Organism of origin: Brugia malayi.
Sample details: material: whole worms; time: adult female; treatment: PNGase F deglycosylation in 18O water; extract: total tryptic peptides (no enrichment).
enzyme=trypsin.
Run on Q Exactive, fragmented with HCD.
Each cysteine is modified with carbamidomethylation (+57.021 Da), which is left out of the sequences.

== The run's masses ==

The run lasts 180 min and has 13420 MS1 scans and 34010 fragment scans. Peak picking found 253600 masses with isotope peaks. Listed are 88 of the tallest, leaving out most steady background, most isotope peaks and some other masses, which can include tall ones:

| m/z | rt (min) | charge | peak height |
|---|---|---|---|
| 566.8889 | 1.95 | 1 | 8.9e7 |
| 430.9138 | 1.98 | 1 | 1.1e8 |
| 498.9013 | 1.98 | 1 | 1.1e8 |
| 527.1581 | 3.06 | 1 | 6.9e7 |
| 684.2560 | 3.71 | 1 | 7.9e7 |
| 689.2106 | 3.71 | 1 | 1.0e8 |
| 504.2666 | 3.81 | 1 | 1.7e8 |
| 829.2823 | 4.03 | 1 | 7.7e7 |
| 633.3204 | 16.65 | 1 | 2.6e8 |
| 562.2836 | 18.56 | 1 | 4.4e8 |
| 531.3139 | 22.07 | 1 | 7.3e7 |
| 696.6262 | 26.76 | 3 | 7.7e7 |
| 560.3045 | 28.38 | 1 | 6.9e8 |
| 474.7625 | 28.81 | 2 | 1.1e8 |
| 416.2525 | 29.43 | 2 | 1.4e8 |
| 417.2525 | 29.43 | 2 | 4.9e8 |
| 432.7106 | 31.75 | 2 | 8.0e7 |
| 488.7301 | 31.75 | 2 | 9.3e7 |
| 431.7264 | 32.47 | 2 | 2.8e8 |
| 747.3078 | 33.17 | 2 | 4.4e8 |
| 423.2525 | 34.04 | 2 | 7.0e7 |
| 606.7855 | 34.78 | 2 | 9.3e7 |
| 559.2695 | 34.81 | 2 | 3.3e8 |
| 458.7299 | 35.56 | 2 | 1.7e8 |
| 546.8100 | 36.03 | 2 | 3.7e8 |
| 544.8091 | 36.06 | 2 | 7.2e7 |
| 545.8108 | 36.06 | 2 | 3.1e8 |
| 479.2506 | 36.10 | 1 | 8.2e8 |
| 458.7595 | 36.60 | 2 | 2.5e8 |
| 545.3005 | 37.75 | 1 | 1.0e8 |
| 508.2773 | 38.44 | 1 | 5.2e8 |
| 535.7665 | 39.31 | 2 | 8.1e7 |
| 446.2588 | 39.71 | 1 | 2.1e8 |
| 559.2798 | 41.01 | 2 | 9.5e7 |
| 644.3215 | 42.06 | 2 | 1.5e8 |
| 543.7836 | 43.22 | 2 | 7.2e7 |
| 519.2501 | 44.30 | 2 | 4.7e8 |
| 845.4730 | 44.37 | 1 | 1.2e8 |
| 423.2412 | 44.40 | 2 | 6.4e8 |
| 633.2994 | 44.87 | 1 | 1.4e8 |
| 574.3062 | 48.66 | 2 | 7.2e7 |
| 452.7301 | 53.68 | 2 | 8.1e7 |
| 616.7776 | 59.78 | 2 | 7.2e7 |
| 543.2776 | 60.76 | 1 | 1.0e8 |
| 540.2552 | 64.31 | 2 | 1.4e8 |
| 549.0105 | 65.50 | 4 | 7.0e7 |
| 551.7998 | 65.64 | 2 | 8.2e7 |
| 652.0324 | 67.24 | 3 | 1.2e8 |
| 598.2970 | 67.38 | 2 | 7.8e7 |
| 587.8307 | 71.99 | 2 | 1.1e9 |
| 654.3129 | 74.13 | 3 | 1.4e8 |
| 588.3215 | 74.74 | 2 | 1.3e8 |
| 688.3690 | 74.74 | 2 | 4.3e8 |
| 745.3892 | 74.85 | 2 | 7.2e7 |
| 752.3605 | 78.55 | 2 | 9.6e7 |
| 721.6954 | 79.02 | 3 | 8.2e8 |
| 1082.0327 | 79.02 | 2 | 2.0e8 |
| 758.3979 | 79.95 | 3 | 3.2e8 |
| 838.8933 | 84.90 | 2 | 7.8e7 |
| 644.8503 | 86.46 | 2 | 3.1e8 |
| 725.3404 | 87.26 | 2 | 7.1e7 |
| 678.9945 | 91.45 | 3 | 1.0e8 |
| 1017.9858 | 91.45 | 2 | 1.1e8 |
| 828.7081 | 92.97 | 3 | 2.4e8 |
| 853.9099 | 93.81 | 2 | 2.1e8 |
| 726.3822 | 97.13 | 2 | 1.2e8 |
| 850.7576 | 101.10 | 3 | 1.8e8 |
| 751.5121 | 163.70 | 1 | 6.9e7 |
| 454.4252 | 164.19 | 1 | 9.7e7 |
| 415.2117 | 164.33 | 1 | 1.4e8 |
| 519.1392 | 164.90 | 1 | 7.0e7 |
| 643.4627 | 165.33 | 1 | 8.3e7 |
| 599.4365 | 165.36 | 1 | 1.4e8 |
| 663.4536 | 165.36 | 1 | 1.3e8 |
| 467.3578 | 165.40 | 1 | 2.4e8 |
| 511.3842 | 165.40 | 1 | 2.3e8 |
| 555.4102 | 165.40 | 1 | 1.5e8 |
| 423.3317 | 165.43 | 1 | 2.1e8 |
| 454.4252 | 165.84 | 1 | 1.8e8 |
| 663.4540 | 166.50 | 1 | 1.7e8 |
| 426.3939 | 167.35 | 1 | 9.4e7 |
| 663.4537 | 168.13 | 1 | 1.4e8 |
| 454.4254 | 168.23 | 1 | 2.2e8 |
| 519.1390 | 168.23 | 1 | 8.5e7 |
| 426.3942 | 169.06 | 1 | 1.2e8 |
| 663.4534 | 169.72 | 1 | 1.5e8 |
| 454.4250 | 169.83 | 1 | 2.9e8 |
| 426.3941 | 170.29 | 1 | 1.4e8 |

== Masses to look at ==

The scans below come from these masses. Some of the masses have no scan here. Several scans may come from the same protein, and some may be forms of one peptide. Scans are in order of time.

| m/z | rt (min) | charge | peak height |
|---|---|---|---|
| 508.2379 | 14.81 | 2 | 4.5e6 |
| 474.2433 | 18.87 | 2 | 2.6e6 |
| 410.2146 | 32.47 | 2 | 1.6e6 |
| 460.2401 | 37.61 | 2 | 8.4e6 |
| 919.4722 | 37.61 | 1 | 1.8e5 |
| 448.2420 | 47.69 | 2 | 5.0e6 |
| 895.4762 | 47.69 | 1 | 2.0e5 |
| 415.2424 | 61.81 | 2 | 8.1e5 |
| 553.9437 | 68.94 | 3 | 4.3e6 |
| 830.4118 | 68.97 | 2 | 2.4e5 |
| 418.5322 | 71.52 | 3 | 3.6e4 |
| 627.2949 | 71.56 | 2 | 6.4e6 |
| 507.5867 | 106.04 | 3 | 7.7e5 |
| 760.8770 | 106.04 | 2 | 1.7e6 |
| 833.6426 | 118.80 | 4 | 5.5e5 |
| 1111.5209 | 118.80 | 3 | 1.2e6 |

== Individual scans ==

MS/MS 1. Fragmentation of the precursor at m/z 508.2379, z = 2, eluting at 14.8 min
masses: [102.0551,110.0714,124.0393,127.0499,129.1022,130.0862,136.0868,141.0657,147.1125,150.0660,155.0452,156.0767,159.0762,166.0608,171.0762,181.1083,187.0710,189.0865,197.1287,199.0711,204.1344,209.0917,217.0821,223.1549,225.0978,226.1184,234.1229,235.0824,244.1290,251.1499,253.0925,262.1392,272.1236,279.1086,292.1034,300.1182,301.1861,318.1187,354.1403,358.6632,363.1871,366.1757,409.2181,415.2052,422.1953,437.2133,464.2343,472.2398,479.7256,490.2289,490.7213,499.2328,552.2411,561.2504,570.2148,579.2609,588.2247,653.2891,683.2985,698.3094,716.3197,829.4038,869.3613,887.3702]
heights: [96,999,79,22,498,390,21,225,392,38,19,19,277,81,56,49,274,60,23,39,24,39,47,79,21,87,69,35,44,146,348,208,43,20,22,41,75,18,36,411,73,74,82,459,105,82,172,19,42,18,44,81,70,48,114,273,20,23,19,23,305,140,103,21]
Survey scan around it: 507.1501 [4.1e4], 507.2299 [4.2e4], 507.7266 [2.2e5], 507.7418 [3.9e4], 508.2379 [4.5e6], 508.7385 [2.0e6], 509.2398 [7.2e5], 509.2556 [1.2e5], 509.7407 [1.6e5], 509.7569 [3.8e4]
Candidate peptides:
* GELHDTTDK (confident)
Source protein: Major antigen, putative (Bma-lfi-1.1, A0A4E9FCT2)
Assigned peaks: 147.1125 is y1 +K | 262.1392 is y2 +D | 363.1871 is y3 +T | 464.2343 is y4 +T | 579.2609 is y5 +D | 716.3197 is y6 +H | 358.6632 is y6(2+) | 829.4038 is y7 +L | 415.2052 is y7(2+) | 479.7256 is y8(2+) +E | 187.0710 is b2 +GE | 437.2133 is b4 +LH | 552.2411 is b5 +D | 653.2891 is b6 +T | 869.3613 is b8 +TD | 129.1022 is y1-18 | 130.0862 is y1-17 | 244.1290 is y2-18 | 561.2504 is y5-18 | 698.3094 is y6-18 | 159.0762 is a2 | 409.2181 is a4 | 499.2328 is parent-18(2+) | 189.0865 is int DT-28 | 199.0711 is int DT-18 | 217.0821 is int DT | 223.1549 is int LH-28 | 225.0978 is int HD-28 | 251.1499 is int LH | 253.0925 is int HD | 354.1403 is int HDT | 366.1757 is int LHD | 102.0551 is imm(E) | 110.0714 is imm(H)

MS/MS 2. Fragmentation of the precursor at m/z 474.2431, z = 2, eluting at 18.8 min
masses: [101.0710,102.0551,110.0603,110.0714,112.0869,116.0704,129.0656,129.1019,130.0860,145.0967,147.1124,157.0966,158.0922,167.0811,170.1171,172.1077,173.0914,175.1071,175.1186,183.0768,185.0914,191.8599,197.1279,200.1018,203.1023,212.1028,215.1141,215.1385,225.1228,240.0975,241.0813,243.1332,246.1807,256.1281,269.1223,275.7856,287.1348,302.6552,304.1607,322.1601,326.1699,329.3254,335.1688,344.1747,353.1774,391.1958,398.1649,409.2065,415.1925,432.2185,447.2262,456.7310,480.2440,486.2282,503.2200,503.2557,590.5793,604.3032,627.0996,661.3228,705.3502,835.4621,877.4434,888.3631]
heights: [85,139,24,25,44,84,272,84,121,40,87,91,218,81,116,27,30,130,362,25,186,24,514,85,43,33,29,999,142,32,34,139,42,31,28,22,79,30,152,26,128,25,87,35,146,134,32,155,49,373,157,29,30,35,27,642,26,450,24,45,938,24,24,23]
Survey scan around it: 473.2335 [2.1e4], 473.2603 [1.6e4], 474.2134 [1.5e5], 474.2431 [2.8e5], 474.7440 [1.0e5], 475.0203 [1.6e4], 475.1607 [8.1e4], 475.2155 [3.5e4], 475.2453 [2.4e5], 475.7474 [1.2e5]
Candidate peptides:
* EITTAQER (confident)
Source protein: Major antigen, putative (Bma-lfi-1.1, A0A4E9FCT2)
Assigned peaks: 175.1186 is y1 +R | 304.1607 is y2 +E | 432.2185 is y3 +Q | 503.2557 is y4 +A | 604.3032 is y5 +T | 302.6552 is y5(2+) | 705.3502 is y6 +T | 353.1774 is y6(2+) | 243.1332 is b2 +EI | 158.0922 is y1-17 | 287.1348 is y2-17 | 415.1925 is y3-17 | 486.2282 is y4-17 | 344.1747 is y6-18(2+) | 225.1228 is b2-18 | 326.1699 is b3-18 | 102.0551 is a1 | 215.1385 is a2 | 145.0967 is int TA-28 | 172.1077 is int AQ-28 | 173.0914 is int TA | 175.1071 is int TT-28 | 185.0914 is int TT-18 | 200.1018 is int AQ | 203.1023 is int TT | 101.0710 is imm(Q) | 112.0869 is imm(R-17)

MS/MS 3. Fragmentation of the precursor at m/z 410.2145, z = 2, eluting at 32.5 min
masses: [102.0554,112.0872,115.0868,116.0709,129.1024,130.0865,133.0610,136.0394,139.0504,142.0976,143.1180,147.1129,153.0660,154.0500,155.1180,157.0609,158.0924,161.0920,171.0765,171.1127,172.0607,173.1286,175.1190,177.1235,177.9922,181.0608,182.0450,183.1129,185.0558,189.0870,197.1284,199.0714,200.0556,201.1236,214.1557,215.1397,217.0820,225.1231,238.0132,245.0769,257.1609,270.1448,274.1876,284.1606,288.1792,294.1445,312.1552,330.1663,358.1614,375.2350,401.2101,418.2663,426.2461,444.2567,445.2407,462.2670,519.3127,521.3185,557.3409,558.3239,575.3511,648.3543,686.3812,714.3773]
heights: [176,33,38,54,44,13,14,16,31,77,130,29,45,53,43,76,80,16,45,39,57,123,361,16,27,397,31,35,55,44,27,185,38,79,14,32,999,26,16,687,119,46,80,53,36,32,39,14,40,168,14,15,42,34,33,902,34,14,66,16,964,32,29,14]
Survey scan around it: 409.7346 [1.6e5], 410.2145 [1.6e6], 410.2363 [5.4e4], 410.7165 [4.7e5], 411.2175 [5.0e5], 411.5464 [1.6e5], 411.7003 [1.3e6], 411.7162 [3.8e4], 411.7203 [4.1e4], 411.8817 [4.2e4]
Candidate peptides:
* DELSTVR (fairly confident)
Source protein: Major antigen, putative (Bma-lfi-1.1, A0A4E9FCT2)
Assigned peaks: 175.1190 is y1 +R | 274.1876 is y2 +V | 375.2350 is y3 +T | 462.2670 is y4 +S | 575.3511 is y5 +L | 288.1792 is y5(2+) | 245.0769 is b2 +DE | 358.1614 is b3 +L | 158.0924 is y1-17 | 257.1609 is y2-17 | 444.2567 is y4-18 | 445.2407 is y4-17 | 557.3409 is y5-18 | 558.3239 is y5-17 | 686.3812 is y6-18 | 217.0820 is a2 | 330.1663 is a3 | 401.2101 is parent-18(2+) | 161.0920 is int ST-28 | 171.0765 is int ST-18 | 173.1286 is int LS-28 | 183.1129 is int LS-18 | 189.0870 is int ST | 201.1236 is int LS | 102.0554 is imm(E) | 112.0872 is imm(R-17)

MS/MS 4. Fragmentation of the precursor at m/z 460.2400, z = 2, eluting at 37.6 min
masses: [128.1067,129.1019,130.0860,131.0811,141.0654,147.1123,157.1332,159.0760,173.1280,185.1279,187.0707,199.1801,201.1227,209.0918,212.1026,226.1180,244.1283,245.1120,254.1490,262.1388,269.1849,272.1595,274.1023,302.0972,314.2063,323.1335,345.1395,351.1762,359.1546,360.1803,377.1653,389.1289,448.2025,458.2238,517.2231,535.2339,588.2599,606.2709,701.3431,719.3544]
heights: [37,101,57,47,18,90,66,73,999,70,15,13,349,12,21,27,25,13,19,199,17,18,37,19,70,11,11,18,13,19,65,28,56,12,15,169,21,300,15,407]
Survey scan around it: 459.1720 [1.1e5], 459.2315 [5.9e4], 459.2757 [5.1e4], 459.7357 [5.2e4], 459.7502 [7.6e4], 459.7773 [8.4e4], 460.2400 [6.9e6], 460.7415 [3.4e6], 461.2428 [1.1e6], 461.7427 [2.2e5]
Candidate peptides:
* SLLASADDK (confident)
Source protein: Major antigen, putative (Bma-lfi-1.1, A0A4E9FCT2)
Assigned peaks: 147.1123 is y1 +K | 262.1388 is y2 +D | 377.1653 is y3 +D | 448.2025 is y4 +A | 535.2339 is y5 +S | 606.2709 is y6 +A | 719.3544 is y7 +L | 360.1803 is y7(2+) | 201.1227 is b2 +SL | 314.2063 is b3 +L | 129.1019 is y1-18 | 130.0860 is y1-17 | 244.1283 is y2-18 | 245.1120 is y2-17 | 359.1546 is y3-18 | 517.2231 is y5-18 | 588.2599 is y6-18 | 701.3431 is y7-18 | 351.1762 is y7-18(2+) | 173.1280 is a2 | 131.0811 is int AS-28 | 141.0654 is int AS-18 | 157.1332 is int LA-28 | 159.0760 is int AS | 185.1279 is int LA | 187.0707 is int AD | 254.1490 is int LAS-18 | 272.1595 is int LAS | 274.1023 is int SAD | 302.0972 is int ADD | 345.1395 is int ASAD | 389.1289 is int SADD

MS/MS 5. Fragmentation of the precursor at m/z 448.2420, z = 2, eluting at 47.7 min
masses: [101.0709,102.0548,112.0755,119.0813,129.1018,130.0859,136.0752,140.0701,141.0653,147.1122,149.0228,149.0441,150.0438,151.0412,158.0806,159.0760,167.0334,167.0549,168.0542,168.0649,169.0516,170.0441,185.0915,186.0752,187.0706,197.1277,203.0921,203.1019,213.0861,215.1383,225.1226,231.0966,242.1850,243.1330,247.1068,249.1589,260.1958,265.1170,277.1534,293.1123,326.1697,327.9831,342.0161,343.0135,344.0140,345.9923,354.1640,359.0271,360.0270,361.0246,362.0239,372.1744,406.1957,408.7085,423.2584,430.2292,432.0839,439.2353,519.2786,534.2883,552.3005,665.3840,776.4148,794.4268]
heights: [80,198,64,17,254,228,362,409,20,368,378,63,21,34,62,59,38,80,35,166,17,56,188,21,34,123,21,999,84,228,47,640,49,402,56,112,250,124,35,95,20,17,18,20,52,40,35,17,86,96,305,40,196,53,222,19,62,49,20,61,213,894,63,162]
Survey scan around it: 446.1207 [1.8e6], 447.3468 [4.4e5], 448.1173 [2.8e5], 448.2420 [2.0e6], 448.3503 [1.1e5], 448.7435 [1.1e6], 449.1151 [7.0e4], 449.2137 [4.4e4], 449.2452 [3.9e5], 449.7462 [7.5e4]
Candidate peptides:
* TEIEYLK (confident)
Source protein: Major antigen, putative (Bma-lfi-1.1, A0A4E9FCT2)
Assigned peaks: 147.1122 is y1 +K | 260.1958 is y2 +L | 423.2584 is y3 +Y | 552.3005 is y4 +E | 665.3840 is y5 +I | 794.4268 is y6 +E | 231.0966 is b2 +TE | 129.1018 is y1-18 | 130.0859 is y1-17 | 242.1850 is y2-18 | 534.2883 is y4-18 | 776.4148 is y6-18 | 213.0861 is b2-18 | 326.1697 is b3-18 | 203.1019 is a2 | 439.2353 is parent-18(2+) | 215.1383 is int EI-28 | 225.1226 is int EI-18 | 243.1330 is int EI | 249.1589 is int YL-28 | 265.1170 is int EY-28 | 277.1534 is int YL | 293.1123 is int EY | 354.1640 is int EIE-18 | 372.1744 is int EIE | 406.1957 is int IEY | 519.2786 is int IEYL | 102.0548 is imm(E) | 136.0752 is imm(Y)

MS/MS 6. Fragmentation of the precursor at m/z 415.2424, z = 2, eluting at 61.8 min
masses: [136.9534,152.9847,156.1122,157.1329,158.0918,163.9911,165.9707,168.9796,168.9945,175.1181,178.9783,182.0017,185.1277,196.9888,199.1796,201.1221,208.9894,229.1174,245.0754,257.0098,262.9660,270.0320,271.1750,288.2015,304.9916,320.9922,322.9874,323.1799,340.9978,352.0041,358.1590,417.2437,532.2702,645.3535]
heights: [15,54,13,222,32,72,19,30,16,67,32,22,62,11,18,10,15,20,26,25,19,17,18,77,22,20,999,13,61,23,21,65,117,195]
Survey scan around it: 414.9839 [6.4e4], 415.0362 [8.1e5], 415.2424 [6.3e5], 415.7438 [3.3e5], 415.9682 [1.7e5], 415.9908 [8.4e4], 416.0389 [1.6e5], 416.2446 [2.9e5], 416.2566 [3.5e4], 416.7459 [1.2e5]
Candidate peptides:
* ALIDELR (confident)
Source protein: Major antigen, putative (Bma-lfi-1.1, A0A4E9FCT2)
Assigned peaks: 175.1181 is y1 +R | 288.2015 is y2 +L | 417.2437 is y3 +E | 532.2702 is y4 +D | 645.3535 is y5 +I | 323.1799 is y5(2+) | 185.1277 is b2 +AL | 158.0918 is y1-17 | 271.1750 is y2-17 | 157.1329 is a2 | 358.1590 is int IDE

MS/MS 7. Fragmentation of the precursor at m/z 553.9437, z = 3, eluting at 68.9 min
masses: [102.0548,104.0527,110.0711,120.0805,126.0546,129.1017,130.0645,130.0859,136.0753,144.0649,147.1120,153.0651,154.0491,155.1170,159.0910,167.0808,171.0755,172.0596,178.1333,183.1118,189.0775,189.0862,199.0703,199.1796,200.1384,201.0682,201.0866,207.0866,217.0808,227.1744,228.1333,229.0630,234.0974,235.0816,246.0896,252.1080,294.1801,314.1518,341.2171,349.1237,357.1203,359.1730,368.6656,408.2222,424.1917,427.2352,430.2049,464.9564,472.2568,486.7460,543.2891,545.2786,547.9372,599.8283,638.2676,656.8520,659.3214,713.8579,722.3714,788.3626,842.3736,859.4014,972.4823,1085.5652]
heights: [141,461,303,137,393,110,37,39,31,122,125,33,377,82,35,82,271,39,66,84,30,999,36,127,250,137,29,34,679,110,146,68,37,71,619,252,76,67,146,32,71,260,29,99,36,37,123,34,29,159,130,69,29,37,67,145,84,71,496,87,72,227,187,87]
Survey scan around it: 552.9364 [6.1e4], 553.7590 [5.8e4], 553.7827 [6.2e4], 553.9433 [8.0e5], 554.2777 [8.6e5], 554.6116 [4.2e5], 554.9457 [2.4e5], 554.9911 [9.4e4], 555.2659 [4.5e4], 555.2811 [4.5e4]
Candidate peptides:
* SEMNLLLAENHNFK (confident)
Source protein: Major antigen, putative (Bma-lfi-1.1, A0A4E9FCT2)
Assigned peaks: 147.1120 is y1 +K | 294.1801 is y2 +F | 408.2222 is y3 +N | 545.2786 is y4 +H | 659.3214 is y5 +N | 788.3626 is y6 +E | 859.4014 is y7 +A | 430.2049 is y7(2+) | 972.4823 is y8 +L | 486.7460 is y8(2+) | 1085.5652 is y9 +L | 543.2891 is y9(2+) | 599.8283 is y10(2+) +L | 656.8520 is y11(2+) +N | 722.3714 is y12(2+) +M | 217.0808 is b2 +SE | 129.1017 is y1-18 | 130.0859 is y1-17 | 842.3736 is y7-17 | 713.8579 is y12-17(2+) | 199.0703 is b2-18 | 189.0862 is a2 | 547.9372 is parent-18(3+) | 199.1796 is int LL-28 | 200.1384 is int NL-28 | 201.0866 is int AE | 227.1744 is int LL | 228.1333 is int NL | 246.0896 is int MN | 252.1080 is int NH | 341.2171 is int NLL | 359.1730 is int MNL | 472.2568 is int MNLL | 102.0548 is imm(E) | 104.0527 is imm(M) | 110.0711 is imm(H) | 120.0805 is imm(F)

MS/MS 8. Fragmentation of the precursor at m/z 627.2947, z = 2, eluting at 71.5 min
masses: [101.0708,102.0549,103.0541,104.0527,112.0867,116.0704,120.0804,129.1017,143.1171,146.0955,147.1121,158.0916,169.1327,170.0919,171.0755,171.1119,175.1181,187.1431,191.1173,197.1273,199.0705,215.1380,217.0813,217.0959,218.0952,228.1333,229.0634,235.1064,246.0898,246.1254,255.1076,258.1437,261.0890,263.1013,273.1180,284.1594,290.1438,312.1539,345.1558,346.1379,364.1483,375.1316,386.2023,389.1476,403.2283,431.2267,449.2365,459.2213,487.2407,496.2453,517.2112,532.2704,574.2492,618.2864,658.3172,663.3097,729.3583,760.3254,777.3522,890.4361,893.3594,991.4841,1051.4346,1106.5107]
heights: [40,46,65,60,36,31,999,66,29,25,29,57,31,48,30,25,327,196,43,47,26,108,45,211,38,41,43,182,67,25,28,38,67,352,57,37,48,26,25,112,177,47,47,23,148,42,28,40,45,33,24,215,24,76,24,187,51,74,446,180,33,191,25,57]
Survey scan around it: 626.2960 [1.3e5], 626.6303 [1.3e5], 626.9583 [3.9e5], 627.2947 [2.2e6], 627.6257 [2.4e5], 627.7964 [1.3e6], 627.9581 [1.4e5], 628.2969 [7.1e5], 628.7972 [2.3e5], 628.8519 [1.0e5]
Candidate peptides:
* FDTLNMELDR (confident)
Source protein: Major antigen, putative (Bma-lfi-1.1, A0A4E9FCT2)
Assigned peaks: 175.1181 is y1 +R | 290.1438 is y2 +D | 403.2283 is y3 +L | 532.2704 is y4 +E | 663.3097 is y5 +M | 777.3522 is y6 +N | 890.4361 is y7 +L | 991.4841 is y8 +T | 496.2453 is y8(2+) | 1106.5107 is y9 +D | 263.1013 is b2 +FD | 364.1483 is b3 +T | 158.0916 is y1-17 | 273.1180 is y2-17 | 386.2023 is y3-17 | 760.3254 is y6-17 | 487.2407 is y8-18(2+) | 346.1379 is b3-18 | 459.2213 is b4-18 | 574.2492 is b5-17 | 235.1064 is a2 | 618.2864 is parent-18(2+) | 187.1431 is int TL-28 | 197.1273 is int TL-18 | 199.0705 is int DT-18 | 215.1380 is int TL | 217.0813 is int DT | 218.0952 is int NM-28 | 228.1333 is int LN | 246.0898 is int NM | 261.0890 is int ME | 375.1316 is int NME | 102.0549 is imm(E) | 104.0527 is imm(M) | 112.0867 is imm(R-17) | 120.0804 is imm(F)
Further peaks fit a co-eluting peptide: LGVDCLAVGTNDMEEQK/3 at m/z 626.96, with 147.1121 is y1 | 171.1119 is b2 | 658.3172 is b6 | 729.3583 is b7 | 893.3594 is y7 | 1051.4346 is y9

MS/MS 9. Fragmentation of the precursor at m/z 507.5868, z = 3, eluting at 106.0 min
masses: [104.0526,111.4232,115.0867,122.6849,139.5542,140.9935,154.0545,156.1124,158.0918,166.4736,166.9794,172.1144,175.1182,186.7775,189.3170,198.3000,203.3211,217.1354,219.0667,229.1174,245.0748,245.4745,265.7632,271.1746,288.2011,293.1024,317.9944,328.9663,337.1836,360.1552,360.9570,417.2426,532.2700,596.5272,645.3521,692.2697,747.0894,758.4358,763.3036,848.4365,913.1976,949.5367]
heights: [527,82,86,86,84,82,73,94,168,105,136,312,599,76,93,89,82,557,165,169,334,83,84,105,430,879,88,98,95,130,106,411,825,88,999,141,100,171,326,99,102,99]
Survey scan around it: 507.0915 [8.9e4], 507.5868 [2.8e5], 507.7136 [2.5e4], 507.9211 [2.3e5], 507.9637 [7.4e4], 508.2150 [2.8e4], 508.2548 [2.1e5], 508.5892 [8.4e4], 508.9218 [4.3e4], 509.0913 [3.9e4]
Relative to scan 6, the neutral mass is about 691.27 Da heavier. Recurring here: scan 6's y1, y2, y3, y4 and y5.
Candidate peptides:
* MIDSMNALIDELR (confident)
Source protein: Major antigen, putative (Bma-lfi-1.1, A0A4E9FCT2)
Assigned peaks: 175.1182 is y1 +R | 288.2011 is y2 +L | 417.2426 is y3 +E | 532.2700 is y4 +D | 645.3521 is y5 +I | 758.4358 is y6 +L | 360.1552 is b3 +MID | 692.2697 is b6 +SMN | 763.3036 is b7 +A | 158.0918 is y1-17 | 271.1746 is y2-17 | 217.1354 is a2 | 229.1174 is int ID | 245.0748 is int DE | 104.0526 is imm(M)

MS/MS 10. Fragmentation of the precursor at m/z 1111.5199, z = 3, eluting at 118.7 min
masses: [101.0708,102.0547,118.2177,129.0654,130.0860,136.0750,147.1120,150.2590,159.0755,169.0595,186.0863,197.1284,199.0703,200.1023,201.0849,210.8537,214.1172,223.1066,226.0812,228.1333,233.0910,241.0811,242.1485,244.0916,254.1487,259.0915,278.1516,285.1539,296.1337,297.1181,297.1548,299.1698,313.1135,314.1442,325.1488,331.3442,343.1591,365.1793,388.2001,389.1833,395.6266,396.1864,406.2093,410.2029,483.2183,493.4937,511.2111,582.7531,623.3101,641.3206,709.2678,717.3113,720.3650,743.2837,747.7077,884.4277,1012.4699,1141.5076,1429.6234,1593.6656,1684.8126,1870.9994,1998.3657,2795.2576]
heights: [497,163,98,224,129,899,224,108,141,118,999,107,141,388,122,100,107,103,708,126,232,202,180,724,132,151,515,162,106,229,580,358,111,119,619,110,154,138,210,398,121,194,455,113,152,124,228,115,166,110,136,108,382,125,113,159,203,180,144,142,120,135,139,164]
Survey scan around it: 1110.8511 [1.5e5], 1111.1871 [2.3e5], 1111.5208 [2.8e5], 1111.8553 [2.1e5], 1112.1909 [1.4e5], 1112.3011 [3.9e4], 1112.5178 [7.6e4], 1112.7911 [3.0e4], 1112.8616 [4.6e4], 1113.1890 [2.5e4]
Candidate peptides:
* ENVANLQSDLSAAQGQIYSAEEEYNSLQMK picked at isotope +2 (fairly confident)
Source protein: Major antigen, putative (Bma-lfi-1.1, A0A4E9FCT2)
Assigned peaks: 147.1120 is y1 +K | 278.1516 is y2 +M | 406.2093 is y3 +Q | 720.3650 is y6 +NSL | 1012.4699 is y8 +EY | 1141.5076 is y9 +E | 244.0916 is b2 +EN | 343.1591 is b3 +V | 641.3206 is b6 +ANL | 130.0860 is y1-17 | 388.2001 is y3-18 | 389.1833 is y3-17 | 226.0812 is b2-18 | 325.1488 is b3-18 | 396.1864 is b4-18 | 511.2111 is b5-17 | 623.3101 is b6-18 | 102.0547 is a1 | 159.0755 is int SA | 186.0863 is int AN | 200.1023 is int AQ | 201.0849 is int AE | 214.1172 is int NV | 228.1333 is int NL | 241.0811 is int EE-18 | 242.1485 is int LQ | 259.0915 is int EE | 285.1539 is int NVA | 299.1698 is int ANL | 314.1442 is int QGQ | 101.0708 is imm(Q) | 136.0750 is imm(Y)

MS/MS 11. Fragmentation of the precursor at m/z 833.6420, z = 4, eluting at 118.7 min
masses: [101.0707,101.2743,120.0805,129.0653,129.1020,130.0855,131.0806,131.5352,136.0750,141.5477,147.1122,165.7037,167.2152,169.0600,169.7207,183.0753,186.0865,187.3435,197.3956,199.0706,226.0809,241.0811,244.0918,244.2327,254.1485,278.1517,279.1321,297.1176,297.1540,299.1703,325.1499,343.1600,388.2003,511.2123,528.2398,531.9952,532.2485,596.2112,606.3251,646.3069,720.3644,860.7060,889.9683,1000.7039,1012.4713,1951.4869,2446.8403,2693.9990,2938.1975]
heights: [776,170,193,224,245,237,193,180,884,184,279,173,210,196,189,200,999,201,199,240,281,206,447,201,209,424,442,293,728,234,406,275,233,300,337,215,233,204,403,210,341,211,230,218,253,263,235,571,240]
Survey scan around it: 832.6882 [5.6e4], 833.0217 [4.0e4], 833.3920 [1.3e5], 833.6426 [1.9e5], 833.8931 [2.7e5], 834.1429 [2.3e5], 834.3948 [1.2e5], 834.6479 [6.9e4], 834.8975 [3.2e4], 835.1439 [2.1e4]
Candidate peptides:
* ENVANLQSDLSAAQGQIYSAEEEYNSLQMK picked at isotope +1 (fairly confident)
Source protein: Major antigen, putative (Bma-lfi-1.1, A0A4E9FCT2)
Assigned peaks: 147.1122 is y1 +K | 278.1517 is y2 +M | 606.3251 is y5 +SLQ | 720.3644 is y6 +N | 1012.4713 is y8 +EY | 244.0918 is b2 +EN | 343.1600 is b3 +V | 528.2398 is b5 +AN | 129.1020 is y1-18 | 130.0855 is y1-17 | 388.2003 is y3-18 | 226.0809 is b2-18 | 325.1499 is b3-18 | 511.2123 is b5-17 | 299.1703 is int ANL | 101.0707 is imm(Q) | 136.0750 is imm(Y)

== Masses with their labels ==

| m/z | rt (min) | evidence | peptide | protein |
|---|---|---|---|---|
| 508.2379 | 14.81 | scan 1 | GELHDTTDK | Bma-lfi-1.1 |
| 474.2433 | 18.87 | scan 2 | EITTAQER | Bma-lfi-1.1 |
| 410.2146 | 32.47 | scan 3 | DELSTVR | Bma-lfi-1.1 |
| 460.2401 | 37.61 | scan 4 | SLLASADDK | Bma-lfi-1.1 |
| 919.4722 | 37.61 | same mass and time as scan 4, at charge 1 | SLLASADDK | Bma-lfi-1.1 |
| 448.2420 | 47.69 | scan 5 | TEIEYLK | Bma-lfi-1.1 |
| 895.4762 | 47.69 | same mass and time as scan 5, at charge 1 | TEIEYLK | Bma-lfi-1.1 |
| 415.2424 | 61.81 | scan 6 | ALIDELR | Bma-lfi-1.1 |
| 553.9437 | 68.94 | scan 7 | SEMNLLLAENHNFK | Bma-lfi-1.1 |
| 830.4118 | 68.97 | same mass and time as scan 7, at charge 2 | SEMNLLLAENHNFK | Bma-lfi-1.1 |
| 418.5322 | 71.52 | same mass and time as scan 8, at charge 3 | FDTLNMELDR | Bma-lfi-1.1 |
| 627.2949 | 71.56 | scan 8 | FDTLNMELDR | Bma-lfi-1.1 |
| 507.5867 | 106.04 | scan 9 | MIDSMNALIDELR | Bma-lfi-1.1 |
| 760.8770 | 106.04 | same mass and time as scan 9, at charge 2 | MIDSMNALIDELR | Bma-lfi-1.1 |
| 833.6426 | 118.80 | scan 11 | ENVANLQSDLSAAQGQIYSAEEEYNSLQMK picked at isotope +1 | Bma-lfi-1.1 |
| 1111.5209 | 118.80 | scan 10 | ENVANLQSDLSAAQGQIYSAEEEYNSLQMK picked at isotope +2 | Bma-lfi-1.1 |

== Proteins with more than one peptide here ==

- Scans 1, 2, 3, 4, 5, 6, 7, 8, 9, 10 and 11: 10 peptides of Major antigen, putative (Bma-lfi-1.1, A0A4E9FCT2). These scans cover residues 934-941, 956-968, 999-1008, 1011-1017, 1050-1058, 1092-1121, 1127-1140, 1148-1154 and 1207-1215 of its 2029 residues.